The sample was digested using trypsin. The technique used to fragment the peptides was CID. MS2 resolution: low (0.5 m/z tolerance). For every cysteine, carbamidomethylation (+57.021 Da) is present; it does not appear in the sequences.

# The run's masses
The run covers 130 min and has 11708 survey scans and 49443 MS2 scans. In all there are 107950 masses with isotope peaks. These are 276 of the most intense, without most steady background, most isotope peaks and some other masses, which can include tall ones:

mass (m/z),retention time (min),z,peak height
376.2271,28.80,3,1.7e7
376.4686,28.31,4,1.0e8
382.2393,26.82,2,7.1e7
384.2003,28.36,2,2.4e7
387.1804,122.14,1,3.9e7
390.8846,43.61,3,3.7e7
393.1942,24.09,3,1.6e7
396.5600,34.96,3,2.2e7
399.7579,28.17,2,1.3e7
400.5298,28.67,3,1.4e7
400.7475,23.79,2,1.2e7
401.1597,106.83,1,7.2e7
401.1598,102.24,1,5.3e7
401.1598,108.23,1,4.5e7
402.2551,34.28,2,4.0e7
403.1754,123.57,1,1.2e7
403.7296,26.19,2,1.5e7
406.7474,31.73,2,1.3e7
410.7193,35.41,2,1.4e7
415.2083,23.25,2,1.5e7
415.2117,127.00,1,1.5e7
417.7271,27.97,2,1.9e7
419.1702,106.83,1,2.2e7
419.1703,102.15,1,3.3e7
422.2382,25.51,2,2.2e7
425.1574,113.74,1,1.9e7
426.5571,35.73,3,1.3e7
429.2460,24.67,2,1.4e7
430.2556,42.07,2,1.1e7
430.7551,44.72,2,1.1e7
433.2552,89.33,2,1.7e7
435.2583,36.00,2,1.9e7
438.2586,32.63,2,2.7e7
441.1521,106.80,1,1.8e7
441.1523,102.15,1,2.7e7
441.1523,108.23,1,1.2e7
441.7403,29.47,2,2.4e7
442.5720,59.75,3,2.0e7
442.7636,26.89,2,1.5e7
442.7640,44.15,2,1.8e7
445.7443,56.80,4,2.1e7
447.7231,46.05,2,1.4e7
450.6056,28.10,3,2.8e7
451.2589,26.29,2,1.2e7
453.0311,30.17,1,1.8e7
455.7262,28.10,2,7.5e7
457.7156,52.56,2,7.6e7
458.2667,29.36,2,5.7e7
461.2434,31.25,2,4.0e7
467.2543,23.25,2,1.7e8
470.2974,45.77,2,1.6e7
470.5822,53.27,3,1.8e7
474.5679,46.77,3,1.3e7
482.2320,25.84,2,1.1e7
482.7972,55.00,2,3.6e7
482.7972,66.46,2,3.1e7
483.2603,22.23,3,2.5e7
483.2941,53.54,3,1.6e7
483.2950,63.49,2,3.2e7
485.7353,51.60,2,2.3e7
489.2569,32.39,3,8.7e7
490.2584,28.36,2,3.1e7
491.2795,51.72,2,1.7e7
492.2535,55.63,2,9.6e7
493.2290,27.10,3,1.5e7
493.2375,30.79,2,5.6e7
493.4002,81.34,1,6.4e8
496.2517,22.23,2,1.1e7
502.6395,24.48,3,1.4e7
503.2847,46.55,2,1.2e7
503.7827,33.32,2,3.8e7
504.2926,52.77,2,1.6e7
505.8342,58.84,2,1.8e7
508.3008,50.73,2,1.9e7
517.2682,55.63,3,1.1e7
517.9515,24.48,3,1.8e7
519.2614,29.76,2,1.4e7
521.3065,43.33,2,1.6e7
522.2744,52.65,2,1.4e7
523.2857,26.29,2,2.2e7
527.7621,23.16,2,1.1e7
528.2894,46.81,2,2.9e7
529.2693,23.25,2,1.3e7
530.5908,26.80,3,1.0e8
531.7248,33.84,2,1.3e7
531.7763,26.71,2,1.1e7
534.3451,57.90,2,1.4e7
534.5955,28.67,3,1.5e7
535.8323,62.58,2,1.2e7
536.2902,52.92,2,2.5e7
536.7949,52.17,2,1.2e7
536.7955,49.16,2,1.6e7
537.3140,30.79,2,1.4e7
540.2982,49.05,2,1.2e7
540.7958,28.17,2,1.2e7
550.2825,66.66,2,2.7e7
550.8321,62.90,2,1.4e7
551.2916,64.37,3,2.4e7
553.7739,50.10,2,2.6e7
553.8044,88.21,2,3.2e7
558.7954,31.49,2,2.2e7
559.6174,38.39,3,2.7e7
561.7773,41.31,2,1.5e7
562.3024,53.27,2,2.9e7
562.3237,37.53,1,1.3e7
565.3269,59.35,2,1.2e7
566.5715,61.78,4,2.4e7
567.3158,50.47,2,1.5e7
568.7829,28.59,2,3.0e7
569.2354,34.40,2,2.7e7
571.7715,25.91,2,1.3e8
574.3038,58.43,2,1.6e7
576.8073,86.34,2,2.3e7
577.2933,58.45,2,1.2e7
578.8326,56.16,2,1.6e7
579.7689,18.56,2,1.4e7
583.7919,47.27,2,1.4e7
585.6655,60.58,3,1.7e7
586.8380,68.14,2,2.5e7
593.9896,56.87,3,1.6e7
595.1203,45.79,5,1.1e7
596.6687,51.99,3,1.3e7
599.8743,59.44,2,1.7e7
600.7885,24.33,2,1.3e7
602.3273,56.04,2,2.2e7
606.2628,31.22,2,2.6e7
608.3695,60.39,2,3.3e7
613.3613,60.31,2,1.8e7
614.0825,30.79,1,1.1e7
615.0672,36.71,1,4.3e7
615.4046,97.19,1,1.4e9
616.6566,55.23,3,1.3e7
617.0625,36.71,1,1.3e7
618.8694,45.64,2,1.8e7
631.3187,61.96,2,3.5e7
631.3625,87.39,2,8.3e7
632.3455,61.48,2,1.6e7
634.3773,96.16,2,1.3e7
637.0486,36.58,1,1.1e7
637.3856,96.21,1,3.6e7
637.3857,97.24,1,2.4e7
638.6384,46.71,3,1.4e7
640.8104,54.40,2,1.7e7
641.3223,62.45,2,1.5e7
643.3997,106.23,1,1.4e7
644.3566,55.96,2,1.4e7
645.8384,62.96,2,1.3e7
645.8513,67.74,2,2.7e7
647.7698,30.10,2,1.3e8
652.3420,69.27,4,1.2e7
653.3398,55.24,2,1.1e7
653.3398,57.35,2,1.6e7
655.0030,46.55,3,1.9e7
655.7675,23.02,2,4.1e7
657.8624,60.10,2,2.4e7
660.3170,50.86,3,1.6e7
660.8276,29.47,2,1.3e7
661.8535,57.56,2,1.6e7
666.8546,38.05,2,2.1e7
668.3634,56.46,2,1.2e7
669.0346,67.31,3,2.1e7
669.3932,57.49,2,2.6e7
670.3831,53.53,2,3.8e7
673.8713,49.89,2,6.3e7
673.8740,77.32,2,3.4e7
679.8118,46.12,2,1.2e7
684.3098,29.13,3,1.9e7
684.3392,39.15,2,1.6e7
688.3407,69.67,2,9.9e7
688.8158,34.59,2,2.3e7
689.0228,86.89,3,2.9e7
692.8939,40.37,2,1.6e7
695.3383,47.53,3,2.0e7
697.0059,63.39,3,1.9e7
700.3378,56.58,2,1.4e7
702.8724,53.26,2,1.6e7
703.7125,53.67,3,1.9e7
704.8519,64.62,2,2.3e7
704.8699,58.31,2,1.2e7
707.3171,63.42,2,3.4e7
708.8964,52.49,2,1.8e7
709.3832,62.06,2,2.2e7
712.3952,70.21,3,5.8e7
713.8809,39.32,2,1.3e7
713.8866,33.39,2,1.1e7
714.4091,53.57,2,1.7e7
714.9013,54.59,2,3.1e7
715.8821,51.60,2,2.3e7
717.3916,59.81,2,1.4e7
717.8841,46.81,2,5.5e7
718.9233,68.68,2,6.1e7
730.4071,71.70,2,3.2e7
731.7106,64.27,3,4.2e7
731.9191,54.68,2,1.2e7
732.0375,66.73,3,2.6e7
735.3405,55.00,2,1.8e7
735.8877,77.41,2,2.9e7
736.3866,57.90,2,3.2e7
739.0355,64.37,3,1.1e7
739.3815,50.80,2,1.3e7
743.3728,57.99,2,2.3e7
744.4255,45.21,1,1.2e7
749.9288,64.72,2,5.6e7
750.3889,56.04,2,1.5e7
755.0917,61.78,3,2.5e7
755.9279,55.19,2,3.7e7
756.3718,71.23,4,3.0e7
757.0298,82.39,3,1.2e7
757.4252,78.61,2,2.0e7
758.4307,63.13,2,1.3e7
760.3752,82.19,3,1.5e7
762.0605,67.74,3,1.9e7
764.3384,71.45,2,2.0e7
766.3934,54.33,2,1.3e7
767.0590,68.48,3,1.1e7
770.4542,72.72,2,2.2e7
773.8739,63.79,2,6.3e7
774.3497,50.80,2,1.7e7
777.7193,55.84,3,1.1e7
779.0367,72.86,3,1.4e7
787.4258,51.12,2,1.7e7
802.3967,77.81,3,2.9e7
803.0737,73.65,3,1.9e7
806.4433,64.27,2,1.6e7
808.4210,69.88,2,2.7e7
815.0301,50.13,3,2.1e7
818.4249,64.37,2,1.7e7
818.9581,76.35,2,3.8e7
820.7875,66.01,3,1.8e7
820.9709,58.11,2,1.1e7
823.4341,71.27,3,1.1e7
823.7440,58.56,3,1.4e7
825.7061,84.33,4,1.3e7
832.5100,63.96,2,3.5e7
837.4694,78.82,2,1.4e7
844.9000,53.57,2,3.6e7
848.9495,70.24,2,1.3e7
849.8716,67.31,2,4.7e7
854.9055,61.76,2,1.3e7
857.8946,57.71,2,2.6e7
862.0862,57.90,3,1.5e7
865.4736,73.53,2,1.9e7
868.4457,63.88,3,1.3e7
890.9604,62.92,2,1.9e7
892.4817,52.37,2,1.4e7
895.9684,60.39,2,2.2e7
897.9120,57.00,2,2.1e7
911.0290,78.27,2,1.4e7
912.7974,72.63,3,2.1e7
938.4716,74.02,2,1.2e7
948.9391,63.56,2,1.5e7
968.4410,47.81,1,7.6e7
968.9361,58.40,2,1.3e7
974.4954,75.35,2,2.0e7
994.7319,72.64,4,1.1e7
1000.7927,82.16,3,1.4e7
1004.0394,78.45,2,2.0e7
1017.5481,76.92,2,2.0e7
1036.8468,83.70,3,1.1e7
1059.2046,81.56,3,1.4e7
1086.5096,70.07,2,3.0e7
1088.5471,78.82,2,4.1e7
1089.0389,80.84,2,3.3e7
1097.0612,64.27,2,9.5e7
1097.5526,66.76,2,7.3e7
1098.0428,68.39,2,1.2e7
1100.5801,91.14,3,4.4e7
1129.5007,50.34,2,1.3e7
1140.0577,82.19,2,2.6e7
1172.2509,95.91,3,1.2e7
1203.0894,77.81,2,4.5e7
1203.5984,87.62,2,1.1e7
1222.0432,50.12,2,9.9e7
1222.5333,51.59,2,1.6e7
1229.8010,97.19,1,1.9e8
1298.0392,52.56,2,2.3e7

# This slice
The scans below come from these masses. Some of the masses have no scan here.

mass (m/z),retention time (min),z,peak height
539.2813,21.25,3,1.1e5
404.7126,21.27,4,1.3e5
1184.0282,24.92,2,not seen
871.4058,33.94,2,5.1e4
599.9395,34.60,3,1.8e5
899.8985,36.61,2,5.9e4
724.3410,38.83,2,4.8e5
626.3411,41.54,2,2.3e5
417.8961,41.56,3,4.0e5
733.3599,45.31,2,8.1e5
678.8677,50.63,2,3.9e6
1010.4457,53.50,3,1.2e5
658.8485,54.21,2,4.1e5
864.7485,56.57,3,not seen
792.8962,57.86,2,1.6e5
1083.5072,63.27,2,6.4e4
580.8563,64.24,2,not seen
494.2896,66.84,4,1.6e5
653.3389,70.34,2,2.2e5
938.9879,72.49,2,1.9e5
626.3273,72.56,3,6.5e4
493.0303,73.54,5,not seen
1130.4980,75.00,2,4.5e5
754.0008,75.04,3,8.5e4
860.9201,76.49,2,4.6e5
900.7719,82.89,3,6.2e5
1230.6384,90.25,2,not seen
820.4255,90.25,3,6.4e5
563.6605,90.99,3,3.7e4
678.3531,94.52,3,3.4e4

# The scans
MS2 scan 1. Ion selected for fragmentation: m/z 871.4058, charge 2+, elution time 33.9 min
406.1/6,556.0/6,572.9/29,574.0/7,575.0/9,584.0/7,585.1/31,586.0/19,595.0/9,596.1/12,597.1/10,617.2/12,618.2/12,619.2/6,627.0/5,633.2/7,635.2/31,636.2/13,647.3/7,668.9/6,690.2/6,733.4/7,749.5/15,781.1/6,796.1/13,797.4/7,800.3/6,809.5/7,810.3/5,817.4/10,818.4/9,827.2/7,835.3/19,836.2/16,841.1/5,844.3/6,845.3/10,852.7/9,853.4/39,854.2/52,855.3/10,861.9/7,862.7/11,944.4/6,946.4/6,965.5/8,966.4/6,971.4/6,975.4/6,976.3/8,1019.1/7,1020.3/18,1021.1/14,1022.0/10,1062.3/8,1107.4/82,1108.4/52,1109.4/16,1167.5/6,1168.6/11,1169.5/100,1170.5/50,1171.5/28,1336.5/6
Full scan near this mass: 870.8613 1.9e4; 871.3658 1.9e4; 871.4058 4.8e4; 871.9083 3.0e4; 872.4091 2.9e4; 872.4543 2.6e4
Possible identities:
#1 IYETQPDVYNNTER (90%)
Peak labels:
406.1,b3
617.2,b5-H2O
618.2,b5-NH3 or y10 2+
633.2,y5
635.2,b5
636.2,b5 M+1
668.9,y11 2+
733.4,y12 2+
796.1,y6
946.4,b8
1107.4,y9
1108.4,y9 M+1
1336.5,y11

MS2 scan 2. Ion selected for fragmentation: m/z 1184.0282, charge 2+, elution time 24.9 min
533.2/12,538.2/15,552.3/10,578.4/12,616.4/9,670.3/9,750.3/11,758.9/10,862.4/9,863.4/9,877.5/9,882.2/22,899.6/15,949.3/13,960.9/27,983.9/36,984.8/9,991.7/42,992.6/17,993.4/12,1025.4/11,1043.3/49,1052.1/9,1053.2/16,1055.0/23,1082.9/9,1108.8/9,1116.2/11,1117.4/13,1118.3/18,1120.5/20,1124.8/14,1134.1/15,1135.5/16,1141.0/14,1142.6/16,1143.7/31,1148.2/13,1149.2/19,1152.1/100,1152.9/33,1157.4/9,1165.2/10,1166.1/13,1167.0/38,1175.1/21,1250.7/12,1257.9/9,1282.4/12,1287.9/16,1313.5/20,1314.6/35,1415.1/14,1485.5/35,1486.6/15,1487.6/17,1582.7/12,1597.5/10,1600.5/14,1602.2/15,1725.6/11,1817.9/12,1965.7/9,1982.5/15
Possible identities:
#1 APNTPASGANGDGSM[+15.9949]SQTQ[+0.9840]SGSTVK (30%)
#2 APNTPASGANGDGSM[+15.9949]SQ[+0.9840]TQSGSTVK (25%)
#3 APNTPASGAN[+0.9840]GDGSM[+15.9949]SQTQSGSTVK (10%)
#4 APNTPASGANGDGSM[+15.9949]SQTQSGSTVK selected as M+1 (10%)
Peak labels, assuming the first:
552.3,b6
578.4,y6
750.3,b9-NH3
1043.3,y22 2+
1175.1,parent-H2O 2+
1314.6,y13
1582.7,y16-H2O
1600.5,y16

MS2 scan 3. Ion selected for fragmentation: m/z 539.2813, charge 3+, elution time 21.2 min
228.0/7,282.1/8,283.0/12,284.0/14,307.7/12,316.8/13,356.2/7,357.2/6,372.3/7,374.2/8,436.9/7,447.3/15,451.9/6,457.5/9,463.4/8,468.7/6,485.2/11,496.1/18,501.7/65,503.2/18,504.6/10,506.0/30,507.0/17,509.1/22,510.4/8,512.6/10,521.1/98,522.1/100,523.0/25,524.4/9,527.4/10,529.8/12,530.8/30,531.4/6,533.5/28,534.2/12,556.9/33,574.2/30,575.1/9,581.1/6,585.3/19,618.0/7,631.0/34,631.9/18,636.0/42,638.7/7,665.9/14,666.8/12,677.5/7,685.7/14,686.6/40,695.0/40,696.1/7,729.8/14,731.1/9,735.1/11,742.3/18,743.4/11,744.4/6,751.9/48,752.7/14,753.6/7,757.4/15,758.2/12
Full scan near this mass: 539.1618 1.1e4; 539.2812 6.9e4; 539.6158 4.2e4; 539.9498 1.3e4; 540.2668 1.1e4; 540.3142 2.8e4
Possible identities:
#1 INQLKEEEEEAKR (99%)
Peak labels:
228.0,b2
316.8,y5 2+
374.2,y3
503.2,y4
510.4,y8 2+
533.5,parent-H2O 3+
574.2,y9 2+
631.0,y10 2+
695.0,y11 2+
751.9,y12 2+

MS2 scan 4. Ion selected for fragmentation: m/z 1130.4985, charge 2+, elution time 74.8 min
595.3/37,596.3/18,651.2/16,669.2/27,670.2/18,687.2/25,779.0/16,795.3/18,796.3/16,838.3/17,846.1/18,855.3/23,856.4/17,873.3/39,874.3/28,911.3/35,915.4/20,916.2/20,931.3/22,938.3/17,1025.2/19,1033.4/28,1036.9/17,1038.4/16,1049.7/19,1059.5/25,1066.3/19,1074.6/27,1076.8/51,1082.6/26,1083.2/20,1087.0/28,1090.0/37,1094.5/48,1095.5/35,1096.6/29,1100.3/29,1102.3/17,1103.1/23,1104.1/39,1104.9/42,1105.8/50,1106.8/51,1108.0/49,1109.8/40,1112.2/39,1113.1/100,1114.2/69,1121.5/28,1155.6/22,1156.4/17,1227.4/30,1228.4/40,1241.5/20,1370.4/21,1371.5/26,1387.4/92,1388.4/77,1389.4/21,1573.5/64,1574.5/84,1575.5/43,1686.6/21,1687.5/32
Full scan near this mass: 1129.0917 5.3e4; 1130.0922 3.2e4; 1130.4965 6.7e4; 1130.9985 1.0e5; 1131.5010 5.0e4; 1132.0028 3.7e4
Possible identities:
#1 GADGSWLWCTTDDTVYDAVK (90%)
Peak labels:
595.3,y5
596.3,y5 M+1
669.2,b7-H2O
687.2,b7
795.3,y7
855.3,b8-H2O
873.3,b8
874.3,b8 M+1
1025.2,y9
1033.4,b9
1121.5,parent-H2O 2+
1227.4,y11
1370.4,y12-NH3
1387.4,y12
1388.4,y12 M+1
1573.5,y13
1686.6,y14

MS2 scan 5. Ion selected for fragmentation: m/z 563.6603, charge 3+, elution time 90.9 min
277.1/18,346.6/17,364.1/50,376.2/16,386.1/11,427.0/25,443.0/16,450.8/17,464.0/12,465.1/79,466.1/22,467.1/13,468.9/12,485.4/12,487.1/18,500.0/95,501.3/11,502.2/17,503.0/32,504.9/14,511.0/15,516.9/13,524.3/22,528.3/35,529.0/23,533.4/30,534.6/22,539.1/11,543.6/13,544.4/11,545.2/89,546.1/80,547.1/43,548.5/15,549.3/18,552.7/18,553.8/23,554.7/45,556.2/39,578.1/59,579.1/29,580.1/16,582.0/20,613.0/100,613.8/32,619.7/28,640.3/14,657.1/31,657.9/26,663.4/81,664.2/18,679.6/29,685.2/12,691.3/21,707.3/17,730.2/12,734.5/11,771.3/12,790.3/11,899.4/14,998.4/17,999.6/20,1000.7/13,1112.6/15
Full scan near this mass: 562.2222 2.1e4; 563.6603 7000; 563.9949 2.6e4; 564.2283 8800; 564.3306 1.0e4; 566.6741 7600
Possible identities:
#1 IYVPIALEVLITCGK (99%)
Peak labels:
277.1,b2
364.1,y3
376.2,b3
465.1,y4
466.1,y4 M+1
500.0,b9 2+
516.9,y9 2+
552.7,y10 2+
556.2,b10 2+
578.1,y5
579.1,y5 M+1
613.0,b11 2+
657.1,y12 2+ or b6
663.4,b12 2+
691.3,y6
707.3,y13 2+
734.5,b13-H2O 2+
790.3,y7
899.4,b8
998.4,b9

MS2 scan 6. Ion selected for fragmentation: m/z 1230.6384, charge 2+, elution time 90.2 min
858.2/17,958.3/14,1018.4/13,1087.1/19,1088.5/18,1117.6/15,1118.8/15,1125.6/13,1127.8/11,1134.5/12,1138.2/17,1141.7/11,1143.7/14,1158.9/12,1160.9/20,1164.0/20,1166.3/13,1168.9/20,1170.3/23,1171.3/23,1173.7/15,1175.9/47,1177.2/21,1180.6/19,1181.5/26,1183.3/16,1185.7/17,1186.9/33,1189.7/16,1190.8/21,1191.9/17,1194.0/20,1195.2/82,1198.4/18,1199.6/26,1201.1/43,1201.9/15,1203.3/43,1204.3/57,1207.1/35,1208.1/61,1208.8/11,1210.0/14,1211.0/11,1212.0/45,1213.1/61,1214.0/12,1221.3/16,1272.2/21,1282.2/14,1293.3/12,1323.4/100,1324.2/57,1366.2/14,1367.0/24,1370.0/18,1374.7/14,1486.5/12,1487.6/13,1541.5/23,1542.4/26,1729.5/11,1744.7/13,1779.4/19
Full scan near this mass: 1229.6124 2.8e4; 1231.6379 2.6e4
Possible identities:
#1 EAMDKGELVSDDLVVGIIDEALK selected as M+1 (30%)
Peak labels:
1221.3,parent-H2O 2+

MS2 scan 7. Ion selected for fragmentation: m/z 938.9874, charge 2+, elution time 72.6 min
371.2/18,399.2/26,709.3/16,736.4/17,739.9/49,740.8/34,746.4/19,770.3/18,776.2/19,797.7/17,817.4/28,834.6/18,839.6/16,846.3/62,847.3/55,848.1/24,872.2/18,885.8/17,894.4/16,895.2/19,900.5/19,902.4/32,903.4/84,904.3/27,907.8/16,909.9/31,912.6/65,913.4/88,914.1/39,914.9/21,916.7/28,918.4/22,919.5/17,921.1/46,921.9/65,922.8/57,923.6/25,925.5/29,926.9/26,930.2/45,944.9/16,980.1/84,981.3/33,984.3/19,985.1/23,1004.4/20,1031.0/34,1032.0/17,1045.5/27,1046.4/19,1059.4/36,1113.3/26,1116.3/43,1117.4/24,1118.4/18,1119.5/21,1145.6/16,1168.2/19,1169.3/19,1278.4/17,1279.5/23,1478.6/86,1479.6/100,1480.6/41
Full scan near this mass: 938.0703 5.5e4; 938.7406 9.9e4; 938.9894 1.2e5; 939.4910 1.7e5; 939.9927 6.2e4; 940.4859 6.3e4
Possible identities:
#1 LGSAVFSVADLADDAAQVK (85%)
Peak labels:
746.4,y7
817.4,y8
1045.5,y10
1046.4,y10 M+1
1113.3,b12-H2O
1116.3,y11
1117.4,y11 M+1

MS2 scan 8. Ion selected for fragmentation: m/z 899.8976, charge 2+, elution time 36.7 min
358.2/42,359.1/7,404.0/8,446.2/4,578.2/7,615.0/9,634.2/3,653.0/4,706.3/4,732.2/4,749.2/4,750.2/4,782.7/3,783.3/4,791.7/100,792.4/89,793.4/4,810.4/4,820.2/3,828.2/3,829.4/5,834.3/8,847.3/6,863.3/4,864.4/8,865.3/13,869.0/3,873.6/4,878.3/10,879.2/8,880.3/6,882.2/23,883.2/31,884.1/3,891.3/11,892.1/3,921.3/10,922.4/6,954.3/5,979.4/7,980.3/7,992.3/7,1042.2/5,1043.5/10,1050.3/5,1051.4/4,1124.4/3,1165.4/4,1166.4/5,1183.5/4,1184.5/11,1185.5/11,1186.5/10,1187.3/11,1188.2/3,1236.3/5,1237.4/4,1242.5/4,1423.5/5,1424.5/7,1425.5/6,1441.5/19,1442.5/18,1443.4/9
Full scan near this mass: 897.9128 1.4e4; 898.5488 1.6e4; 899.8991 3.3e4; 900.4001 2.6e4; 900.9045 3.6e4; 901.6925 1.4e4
Possible identities:
#1 TAENFAN[+0.9840]ATGDQGYPGGK (90%)
Peak labels:
358.2,y4
359.1,y4 M+1
578.2,y6
634.2,b6
706.3,y7
732.2,b7-NH3
749.2,b7
792.4,a8
820.2,b8
878.3,y9
921.3,b9
922.4,b9 M+1
979.4,y10
1165.4,y12
1423.5,b14-H2O
1424.5,b14-NH3
1425.5,b14-NH3 M+1
1441.5,b14
1442.5,b14 M+1

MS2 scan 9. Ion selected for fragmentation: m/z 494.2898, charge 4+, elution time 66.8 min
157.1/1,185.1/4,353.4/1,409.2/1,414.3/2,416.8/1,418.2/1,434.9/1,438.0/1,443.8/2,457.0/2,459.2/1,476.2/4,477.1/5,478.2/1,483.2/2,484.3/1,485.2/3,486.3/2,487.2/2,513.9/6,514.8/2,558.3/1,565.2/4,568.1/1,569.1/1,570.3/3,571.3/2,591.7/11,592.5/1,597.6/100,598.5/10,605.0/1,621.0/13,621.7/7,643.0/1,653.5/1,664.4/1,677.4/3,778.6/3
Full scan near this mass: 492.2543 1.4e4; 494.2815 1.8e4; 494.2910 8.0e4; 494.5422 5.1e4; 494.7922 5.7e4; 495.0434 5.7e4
Possible identities:
#1 IAPHAMLTLIFLHQIQK (99%)
Peak labels:
185.1,b2
414.3,y10 3+
513.9,y8 2+
565.2,y14 3+
570.3,y9 2+
591.7,y15-H2O 3+ or y15-NH3 3+
597.6,y15 3+
621.0,y10 2+
677.4,y11 2+
778.6,y13 2+

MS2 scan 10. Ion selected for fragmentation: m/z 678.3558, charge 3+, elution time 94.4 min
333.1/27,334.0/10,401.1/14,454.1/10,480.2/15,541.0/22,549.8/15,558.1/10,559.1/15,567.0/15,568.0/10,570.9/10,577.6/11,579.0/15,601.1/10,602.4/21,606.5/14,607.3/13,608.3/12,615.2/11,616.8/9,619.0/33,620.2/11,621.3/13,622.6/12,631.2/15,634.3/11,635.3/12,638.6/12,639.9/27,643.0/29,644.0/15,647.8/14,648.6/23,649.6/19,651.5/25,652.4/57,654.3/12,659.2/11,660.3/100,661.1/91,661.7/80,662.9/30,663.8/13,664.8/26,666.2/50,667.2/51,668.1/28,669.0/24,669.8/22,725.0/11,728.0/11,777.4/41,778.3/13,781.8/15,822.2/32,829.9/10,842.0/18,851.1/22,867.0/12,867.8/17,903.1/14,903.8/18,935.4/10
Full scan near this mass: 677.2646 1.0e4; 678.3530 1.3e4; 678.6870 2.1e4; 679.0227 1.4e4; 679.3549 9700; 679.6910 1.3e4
Possible identities:
#1 EVAGDLITEAVLDQVFGEK (99%)
Peak labels:
333.1,y3
480.2,y4
549.8,b11 2+
606.5,b12 2+
725.0,y13 2+
728.0,b14 2+
777.4,b15 2+
781.8,y14 2+
822.2,y7
851.1,b16 2+
867.8,y16 2+
903.1,y17 2+
935.4,y8

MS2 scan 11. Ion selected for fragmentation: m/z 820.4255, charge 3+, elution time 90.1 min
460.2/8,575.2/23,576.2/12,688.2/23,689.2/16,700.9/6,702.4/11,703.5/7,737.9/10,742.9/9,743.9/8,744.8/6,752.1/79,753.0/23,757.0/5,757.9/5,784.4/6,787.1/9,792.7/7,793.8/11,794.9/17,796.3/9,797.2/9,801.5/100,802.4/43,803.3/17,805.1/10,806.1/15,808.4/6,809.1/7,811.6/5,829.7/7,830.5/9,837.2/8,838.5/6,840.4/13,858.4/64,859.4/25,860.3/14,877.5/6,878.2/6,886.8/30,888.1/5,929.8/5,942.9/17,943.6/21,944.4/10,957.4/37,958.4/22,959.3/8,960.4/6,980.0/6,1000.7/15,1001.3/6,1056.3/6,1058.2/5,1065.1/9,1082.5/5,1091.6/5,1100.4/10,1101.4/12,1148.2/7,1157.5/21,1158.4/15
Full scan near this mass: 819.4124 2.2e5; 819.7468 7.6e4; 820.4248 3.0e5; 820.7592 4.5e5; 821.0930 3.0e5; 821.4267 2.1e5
Possible identities:
#1 EAMDKGELVSDDLVVGIIDEALK (99%)
Peak labels:
460.2,y4
575.2,y5 or b5
688.2,y6
702.4,b13 2+
742.9,b14-H2O 2+
752.1,b14 2+
793.8,y15 2+
801.5,b15 2+ or y7
858.4,y8
859.4,y8 M+1
886.8,b17 2+
942.9,b18 2+ or y18 2+
957.4,y9
958.4,y9 M+1
1000.7,b19 2+
1065.1,b20 2+
1091.6,b21-H2O 2+
1100.4,b21 2+

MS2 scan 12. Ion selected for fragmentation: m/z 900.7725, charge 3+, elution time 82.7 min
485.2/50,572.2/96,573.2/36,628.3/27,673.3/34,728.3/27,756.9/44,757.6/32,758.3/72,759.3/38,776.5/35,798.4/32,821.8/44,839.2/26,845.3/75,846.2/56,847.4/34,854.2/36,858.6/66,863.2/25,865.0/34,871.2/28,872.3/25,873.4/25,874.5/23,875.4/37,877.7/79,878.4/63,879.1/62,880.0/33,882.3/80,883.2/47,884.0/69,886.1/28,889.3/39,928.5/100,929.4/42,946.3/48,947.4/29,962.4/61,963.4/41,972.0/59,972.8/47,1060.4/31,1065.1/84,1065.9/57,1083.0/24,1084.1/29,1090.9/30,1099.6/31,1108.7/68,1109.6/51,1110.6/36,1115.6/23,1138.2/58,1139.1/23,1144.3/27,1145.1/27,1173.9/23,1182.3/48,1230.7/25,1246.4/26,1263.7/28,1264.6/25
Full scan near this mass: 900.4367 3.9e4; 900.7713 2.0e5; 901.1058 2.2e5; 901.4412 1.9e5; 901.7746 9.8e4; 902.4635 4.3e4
Possible identities:
#1 DYKEPPPAPLFEAGELTSWSFYR (99%)
Peak labels:
485.2,y3
572.2,y4
573.2,y4 M+1
628.3,b11 2+
728.3,b13 2+
756.9,b14 2+
758.3,y5
759.3,y5 M+1
821.8,b15 2+
845.3,y6
877.7,b16 2+
928.5,b17 2+
946.3,y7
947.4,y7 M+1
972.0,b18 2+
1065.1,b19 2+
1083.0,y19 2+
1108.7,b20 2+
1182.3,b21 2+
1263.7,b22 2+

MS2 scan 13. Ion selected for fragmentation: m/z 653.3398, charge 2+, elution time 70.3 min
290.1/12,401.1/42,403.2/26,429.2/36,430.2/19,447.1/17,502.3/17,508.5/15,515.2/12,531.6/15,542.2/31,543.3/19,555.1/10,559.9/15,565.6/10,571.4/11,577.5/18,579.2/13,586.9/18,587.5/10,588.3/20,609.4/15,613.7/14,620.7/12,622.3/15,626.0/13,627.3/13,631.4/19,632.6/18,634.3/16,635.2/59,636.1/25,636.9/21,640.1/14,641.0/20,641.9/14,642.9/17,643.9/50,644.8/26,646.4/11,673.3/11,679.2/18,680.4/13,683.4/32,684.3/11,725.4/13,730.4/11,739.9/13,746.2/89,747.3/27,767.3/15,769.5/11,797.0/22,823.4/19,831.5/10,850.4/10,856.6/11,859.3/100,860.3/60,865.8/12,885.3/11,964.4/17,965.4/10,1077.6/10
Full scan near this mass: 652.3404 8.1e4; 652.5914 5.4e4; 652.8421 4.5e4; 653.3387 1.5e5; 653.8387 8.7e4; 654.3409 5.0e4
Possible identities:
#1 EFGIIDEVIDR (99%)
Peak labels:
290.1,y2
403.2,y3
429.2,b4-H2O
447.1,b4
502.3,y4
515.2,y9 2+
542.2,b5-H2O
631.4,y5
643.9,parent-H2O 2+
746.2,y6
747.3,y6 M+1
859.3,y7
860.3,y7 M+1

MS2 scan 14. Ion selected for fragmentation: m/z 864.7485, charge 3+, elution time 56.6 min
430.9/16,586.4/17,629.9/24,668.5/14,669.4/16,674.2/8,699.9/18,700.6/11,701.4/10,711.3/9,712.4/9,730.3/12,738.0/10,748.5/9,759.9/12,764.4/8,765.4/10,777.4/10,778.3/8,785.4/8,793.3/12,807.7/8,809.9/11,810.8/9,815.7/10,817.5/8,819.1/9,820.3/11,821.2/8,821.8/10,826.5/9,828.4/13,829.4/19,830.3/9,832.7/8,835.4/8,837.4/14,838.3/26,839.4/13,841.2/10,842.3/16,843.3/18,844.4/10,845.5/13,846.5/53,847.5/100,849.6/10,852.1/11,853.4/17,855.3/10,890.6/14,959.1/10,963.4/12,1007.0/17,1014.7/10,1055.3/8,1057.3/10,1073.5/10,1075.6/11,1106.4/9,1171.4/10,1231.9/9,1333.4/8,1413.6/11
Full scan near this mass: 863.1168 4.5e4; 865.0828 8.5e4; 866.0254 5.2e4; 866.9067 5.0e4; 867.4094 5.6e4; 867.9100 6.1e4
Possible identities:
#1 FINQQVDEVMESPDVPQTTASQK selected as M+1 (85%)
Peak labels:
430.9,y8 2+
586.4,y11 2+
629.9,y12 2+
730.3,b6
828.4,b7-NH3
845.5,b7
1073.5,b9

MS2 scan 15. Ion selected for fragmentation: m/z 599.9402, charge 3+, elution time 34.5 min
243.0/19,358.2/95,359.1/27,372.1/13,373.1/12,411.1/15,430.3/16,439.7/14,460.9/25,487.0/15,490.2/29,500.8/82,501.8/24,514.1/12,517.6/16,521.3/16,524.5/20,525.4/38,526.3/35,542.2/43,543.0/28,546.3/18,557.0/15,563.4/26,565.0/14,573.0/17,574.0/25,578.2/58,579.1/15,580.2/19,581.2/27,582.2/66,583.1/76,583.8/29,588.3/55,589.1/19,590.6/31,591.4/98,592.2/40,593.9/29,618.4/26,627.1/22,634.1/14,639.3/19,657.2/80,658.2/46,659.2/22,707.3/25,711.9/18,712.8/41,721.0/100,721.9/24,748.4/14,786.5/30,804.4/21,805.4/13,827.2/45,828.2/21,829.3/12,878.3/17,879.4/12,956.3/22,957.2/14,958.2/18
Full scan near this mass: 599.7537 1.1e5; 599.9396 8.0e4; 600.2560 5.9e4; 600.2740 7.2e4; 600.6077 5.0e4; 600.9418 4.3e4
Relative to scan 8, the neutral mass is about 0.98 Da lighter. Shared peaks include scan 8's y4, y6 and y9.
Possible identities:
#1 TAENFANATGDQGYPGGK (99%)
Peak labels:
358.2,y4
359.1,y4 M+1
439.7,y9 2+
460.9,b9 2+
490.2,y10 2+
521.3,y5
563.4,b5
578.2,y6
579.1,y6 M+1
583.1,y12 2+
618.4,y13 2+
639.3,b13 2+
721.0,b14 2+
748.4,b7
804.4,y8-NH3 or y16-H2O 2+
878.3,y9

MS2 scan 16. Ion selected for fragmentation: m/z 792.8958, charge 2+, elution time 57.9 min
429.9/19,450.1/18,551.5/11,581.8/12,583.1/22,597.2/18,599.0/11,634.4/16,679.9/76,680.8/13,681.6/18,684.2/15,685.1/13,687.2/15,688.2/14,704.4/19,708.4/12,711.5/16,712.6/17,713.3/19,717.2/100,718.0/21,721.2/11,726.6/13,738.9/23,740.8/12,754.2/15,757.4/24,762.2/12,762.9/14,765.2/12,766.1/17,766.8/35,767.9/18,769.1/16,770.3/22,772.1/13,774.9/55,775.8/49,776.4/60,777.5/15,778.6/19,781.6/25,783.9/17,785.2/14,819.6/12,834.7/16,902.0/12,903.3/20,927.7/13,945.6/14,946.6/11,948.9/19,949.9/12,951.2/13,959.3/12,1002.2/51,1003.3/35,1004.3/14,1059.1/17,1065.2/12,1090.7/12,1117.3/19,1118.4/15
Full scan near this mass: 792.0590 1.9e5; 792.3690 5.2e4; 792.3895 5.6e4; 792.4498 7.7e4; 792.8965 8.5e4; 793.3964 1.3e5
Possible identities:
#1 IILQDGCTSFFQR (99%)
Peak labels:
450.1,y3 or b4-H2O
583.1,b5
597.2,y4
679.9,y11 2+
684.2,y5
783.9,parent-H2O 2+
785.2,y6
1002.2,y8
1003.3,y8 M+1
1117.3,y9

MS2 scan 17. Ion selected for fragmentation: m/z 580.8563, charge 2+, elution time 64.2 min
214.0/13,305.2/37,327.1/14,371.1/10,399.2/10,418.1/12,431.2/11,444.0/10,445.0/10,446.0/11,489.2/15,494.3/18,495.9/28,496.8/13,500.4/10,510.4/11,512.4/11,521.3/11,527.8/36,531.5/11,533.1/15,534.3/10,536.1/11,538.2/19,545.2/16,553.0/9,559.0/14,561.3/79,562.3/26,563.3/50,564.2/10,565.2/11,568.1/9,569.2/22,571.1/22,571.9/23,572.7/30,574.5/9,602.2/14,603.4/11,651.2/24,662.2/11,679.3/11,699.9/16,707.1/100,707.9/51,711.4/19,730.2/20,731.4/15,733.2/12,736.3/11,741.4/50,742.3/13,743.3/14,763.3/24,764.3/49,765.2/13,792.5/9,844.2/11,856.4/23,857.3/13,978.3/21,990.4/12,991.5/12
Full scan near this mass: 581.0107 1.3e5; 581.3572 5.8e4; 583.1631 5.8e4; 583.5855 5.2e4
Possible identities:
#1 VAFLQLAISAK (99%)
Peak labels:
305.2,y3
418.1,y4
431.2,b4
489.2,y5
495.9,y9 2+
531.5,y10 2+
571.9,parent-H2O 2+
602.2,y6
730.2,y7
743.3,b7
856.4,b8
857.3,b8 M+1
990.4,y9

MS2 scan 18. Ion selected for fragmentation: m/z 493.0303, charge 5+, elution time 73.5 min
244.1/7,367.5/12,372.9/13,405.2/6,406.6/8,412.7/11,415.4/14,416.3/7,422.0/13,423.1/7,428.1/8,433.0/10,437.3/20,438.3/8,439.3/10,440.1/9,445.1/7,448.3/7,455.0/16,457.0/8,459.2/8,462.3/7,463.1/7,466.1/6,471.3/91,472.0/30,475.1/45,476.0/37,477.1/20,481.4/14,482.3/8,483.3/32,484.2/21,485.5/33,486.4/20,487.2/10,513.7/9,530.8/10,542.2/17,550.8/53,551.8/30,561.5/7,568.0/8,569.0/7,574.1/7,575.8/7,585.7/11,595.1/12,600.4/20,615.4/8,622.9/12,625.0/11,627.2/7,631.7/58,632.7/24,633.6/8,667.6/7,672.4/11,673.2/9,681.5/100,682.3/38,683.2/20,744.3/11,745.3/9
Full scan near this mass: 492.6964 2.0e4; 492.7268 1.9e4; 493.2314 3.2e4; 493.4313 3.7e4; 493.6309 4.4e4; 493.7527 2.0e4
Possible identities: no peptide assigned

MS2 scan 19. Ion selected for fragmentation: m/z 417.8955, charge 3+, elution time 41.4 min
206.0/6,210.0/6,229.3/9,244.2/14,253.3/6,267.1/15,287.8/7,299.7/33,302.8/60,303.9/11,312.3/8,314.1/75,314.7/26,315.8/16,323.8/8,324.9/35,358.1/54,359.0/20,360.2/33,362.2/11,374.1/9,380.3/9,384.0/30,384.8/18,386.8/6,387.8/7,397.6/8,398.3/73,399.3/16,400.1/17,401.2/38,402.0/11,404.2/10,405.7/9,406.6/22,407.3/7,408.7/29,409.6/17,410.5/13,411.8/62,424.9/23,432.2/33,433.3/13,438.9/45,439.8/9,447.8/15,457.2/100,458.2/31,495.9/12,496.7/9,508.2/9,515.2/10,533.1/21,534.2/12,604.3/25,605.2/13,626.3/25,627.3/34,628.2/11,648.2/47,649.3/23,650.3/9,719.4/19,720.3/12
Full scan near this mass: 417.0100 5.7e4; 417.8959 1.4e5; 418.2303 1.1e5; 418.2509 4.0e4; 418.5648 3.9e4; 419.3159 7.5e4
Possible identities:
#1 KFGVTDFVNPK (99%)
Peak labels:
244.2,y2
267.1,b5 2+
302.8,y5 2+
324.9,b6 2+
358.1,y3
360.2,y6 2+
398.3,b7 2+
404.2,a4
411.8,parent-H2O 3+
432.2,b4
433.3,b4 M+1
447.8,b8 2+
457.2,y4
458.2,y4 M+1
604.3,y5
648.2,b6
649.3,b6 M+1
719.4,y6

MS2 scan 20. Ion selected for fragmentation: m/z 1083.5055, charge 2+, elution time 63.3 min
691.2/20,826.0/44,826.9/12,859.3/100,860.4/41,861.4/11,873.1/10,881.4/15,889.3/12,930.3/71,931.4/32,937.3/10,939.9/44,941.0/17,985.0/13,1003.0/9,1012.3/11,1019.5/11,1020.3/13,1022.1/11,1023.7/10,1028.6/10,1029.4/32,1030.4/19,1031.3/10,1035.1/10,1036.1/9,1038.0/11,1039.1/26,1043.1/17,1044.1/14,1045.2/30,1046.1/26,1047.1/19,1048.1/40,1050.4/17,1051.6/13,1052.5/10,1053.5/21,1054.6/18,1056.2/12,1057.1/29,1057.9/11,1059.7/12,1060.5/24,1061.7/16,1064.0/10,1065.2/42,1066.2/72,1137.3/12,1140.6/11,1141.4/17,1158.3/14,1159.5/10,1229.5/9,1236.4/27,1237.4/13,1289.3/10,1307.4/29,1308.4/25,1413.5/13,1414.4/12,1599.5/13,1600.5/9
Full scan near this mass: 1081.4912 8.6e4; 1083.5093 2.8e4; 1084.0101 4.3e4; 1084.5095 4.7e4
Possible identities:
#1 WTPEEYMAEVAPAPSSSSVK (90%)
Peak labels:
691.2,y7
859.3,y9
860.4,y9 M+1
930.3,y10
931.4,y10 M+1
937.3,b7
939.9,y18 2+
1029.4,y11
1030.4,y11 M+1
1137.3,b9
1158.3,y12
1159.5,y12 M+1
1229.5,y13
1236.4,b10
1237.4,b10 M+1
1289.3,b11-H2O
1307.4,b11
1308.4,b11 M+1

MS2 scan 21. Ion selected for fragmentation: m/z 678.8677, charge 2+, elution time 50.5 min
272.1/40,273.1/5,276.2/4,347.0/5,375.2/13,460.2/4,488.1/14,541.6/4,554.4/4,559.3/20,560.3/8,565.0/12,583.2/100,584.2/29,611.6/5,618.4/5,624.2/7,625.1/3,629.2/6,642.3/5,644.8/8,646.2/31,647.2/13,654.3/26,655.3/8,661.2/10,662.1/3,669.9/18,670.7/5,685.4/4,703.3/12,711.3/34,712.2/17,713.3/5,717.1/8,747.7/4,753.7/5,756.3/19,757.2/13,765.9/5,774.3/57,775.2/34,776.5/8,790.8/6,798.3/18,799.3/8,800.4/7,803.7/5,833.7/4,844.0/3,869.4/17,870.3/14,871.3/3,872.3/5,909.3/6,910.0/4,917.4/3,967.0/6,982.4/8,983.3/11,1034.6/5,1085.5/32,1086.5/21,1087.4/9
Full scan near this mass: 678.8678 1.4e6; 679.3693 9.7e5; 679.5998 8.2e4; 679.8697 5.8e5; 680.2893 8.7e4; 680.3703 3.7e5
Possible identities:
#1 GFAVIASGAPDVPR (99%)
Peak labels:
272.1,y2
375.2,b4
460.2,a5
488.1,b5
559.3,b6
560.3,b6 M+1
583.2,y5
584.2,y5 M+1
646.2,b7
647.2,b7 M+1
654.3,y6
655.3,y6 M+1
669.9,parent-H2O 2+
685.4,b8-H2O
703.3,b8
711.3,y7
712.2,y7 M+1
756.3,b9-H2O
774.3,b9
775.2,b9 M+1
798.3,y8
799.3,y8 M+1
869.4,y9
871.3,b10
982.4,y10
1085.5,b12
1086.5,b12 M+1

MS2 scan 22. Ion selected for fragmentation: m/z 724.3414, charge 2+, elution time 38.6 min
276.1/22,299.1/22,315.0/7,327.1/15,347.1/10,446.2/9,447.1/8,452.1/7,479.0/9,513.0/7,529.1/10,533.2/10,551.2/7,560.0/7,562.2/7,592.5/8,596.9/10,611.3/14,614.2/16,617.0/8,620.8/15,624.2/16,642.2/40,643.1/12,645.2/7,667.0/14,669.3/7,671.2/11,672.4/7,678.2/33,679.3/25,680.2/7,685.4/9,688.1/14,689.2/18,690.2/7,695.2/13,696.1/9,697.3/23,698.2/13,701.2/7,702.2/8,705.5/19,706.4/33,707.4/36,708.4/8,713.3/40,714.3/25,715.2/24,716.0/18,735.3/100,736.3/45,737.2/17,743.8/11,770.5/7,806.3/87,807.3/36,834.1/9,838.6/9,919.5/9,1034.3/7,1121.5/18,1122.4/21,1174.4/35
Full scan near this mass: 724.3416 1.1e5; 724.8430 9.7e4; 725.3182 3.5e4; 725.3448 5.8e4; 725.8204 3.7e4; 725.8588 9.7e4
Possible identities:
#1 YYSDIAGPEYAAK (99%)
Peak labels:
299.1,a2
327.1,b2
452.1,y4
529.1,b4
614.2,a5
624.2,b5-H2O
642.2,b5
643.1,b5 M+1
678.2,y6
695.2,b6-H2O
713.3,b6
735.3,y7
736.3,y7 M+1
770.5,b7
806.3,y8
807.3,y8 M+1
919.5,y9
1034.3,y10
1121.5,y11

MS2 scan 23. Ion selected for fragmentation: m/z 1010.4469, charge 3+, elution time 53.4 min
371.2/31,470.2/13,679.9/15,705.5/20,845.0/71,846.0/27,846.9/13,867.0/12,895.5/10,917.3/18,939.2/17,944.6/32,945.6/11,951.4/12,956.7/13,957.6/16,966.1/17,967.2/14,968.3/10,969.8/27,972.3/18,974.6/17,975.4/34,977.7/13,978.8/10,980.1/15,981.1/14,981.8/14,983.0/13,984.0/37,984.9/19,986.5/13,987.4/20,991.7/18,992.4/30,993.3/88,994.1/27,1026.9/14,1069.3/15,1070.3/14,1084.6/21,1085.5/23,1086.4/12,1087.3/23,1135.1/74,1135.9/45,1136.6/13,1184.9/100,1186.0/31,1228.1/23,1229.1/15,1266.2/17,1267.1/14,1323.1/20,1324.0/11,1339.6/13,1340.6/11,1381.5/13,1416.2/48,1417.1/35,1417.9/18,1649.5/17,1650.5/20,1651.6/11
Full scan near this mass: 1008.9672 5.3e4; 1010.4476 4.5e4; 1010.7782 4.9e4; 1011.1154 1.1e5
Possible identities:
#1 VVADNYVTDDSGTGVVHCAPAFGEDDYR (90%)
Peak labels:
944.6,y26 3+
969.8,y18 2+
972.3,y8
977.7,y27 3+ or b9
1026.9,y19 2+
1069.3,y9
1084.6,y20 2+
1135.1,y21 2+
1184.9,y22 2+
1266.2,y23 2+
1323.1,y24 2+
1416.2,y26 2+

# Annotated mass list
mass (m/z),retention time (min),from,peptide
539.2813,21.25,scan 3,INQLKEEEEEAKR
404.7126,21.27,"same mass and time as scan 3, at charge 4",INQLKEEEEEAKR
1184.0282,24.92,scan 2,APNTPASGANGDGSM[+15.9949]SQTQ[+0.9840]SGSTVK (only a guess)
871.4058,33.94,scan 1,IYETQPDVYNNTER
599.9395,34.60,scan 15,TAENFANATGDQGYPGGK
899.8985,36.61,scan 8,TAENFAN[+0.9840]ATGDQGYPGGK
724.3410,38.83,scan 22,YYSDIAGPEYAAK
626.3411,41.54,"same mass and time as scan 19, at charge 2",KFGVTDFVNPK
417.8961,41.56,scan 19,KFGVTDFVNPK
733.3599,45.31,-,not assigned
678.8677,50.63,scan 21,GFAVIASGAPDVPR
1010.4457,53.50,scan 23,VVADNYVTDDSGTGVVHCAPAFGEDDYR
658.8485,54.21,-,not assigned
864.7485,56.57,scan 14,FINQQVDEVMESPDVPQTTASQK selected as M+1
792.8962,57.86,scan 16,IILQDGCTSFFQR
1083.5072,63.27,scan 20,WTPEEYMAEVAPAPSSSSVK
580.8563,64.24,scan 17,VAFLQLAISAK
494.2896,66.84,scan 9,IAPHAMLTLIFLHQIQK
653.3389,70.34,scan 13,EFGIIDEVIDR
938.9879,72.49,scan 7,LGSAVFSVADLADDAAQVK
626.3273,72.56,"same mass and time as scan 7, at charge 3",LGSAVFSVADLADDAAQVK
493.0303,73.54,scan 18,not assigned
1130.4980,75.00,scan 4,GADGSWLWCTTDDTVYDAVK
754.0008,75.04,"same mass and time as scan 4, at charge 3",GADGSWLWCTTDDTVYDAVK
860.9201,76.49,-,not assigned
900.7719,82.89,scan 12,DYKEPPPAPLFEAGELTSWSFYR
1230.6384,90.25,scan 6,EAMDKGELVSDDLVVGIIDEALK selected as M+1 (only a guess)
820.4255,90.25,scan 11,EAMDKGELVSDDLVVGIIDEALK
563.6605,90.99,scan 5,IYVPIALEVLITCGK
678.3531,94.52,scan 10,EVAGDLITEAVLDQVFGEK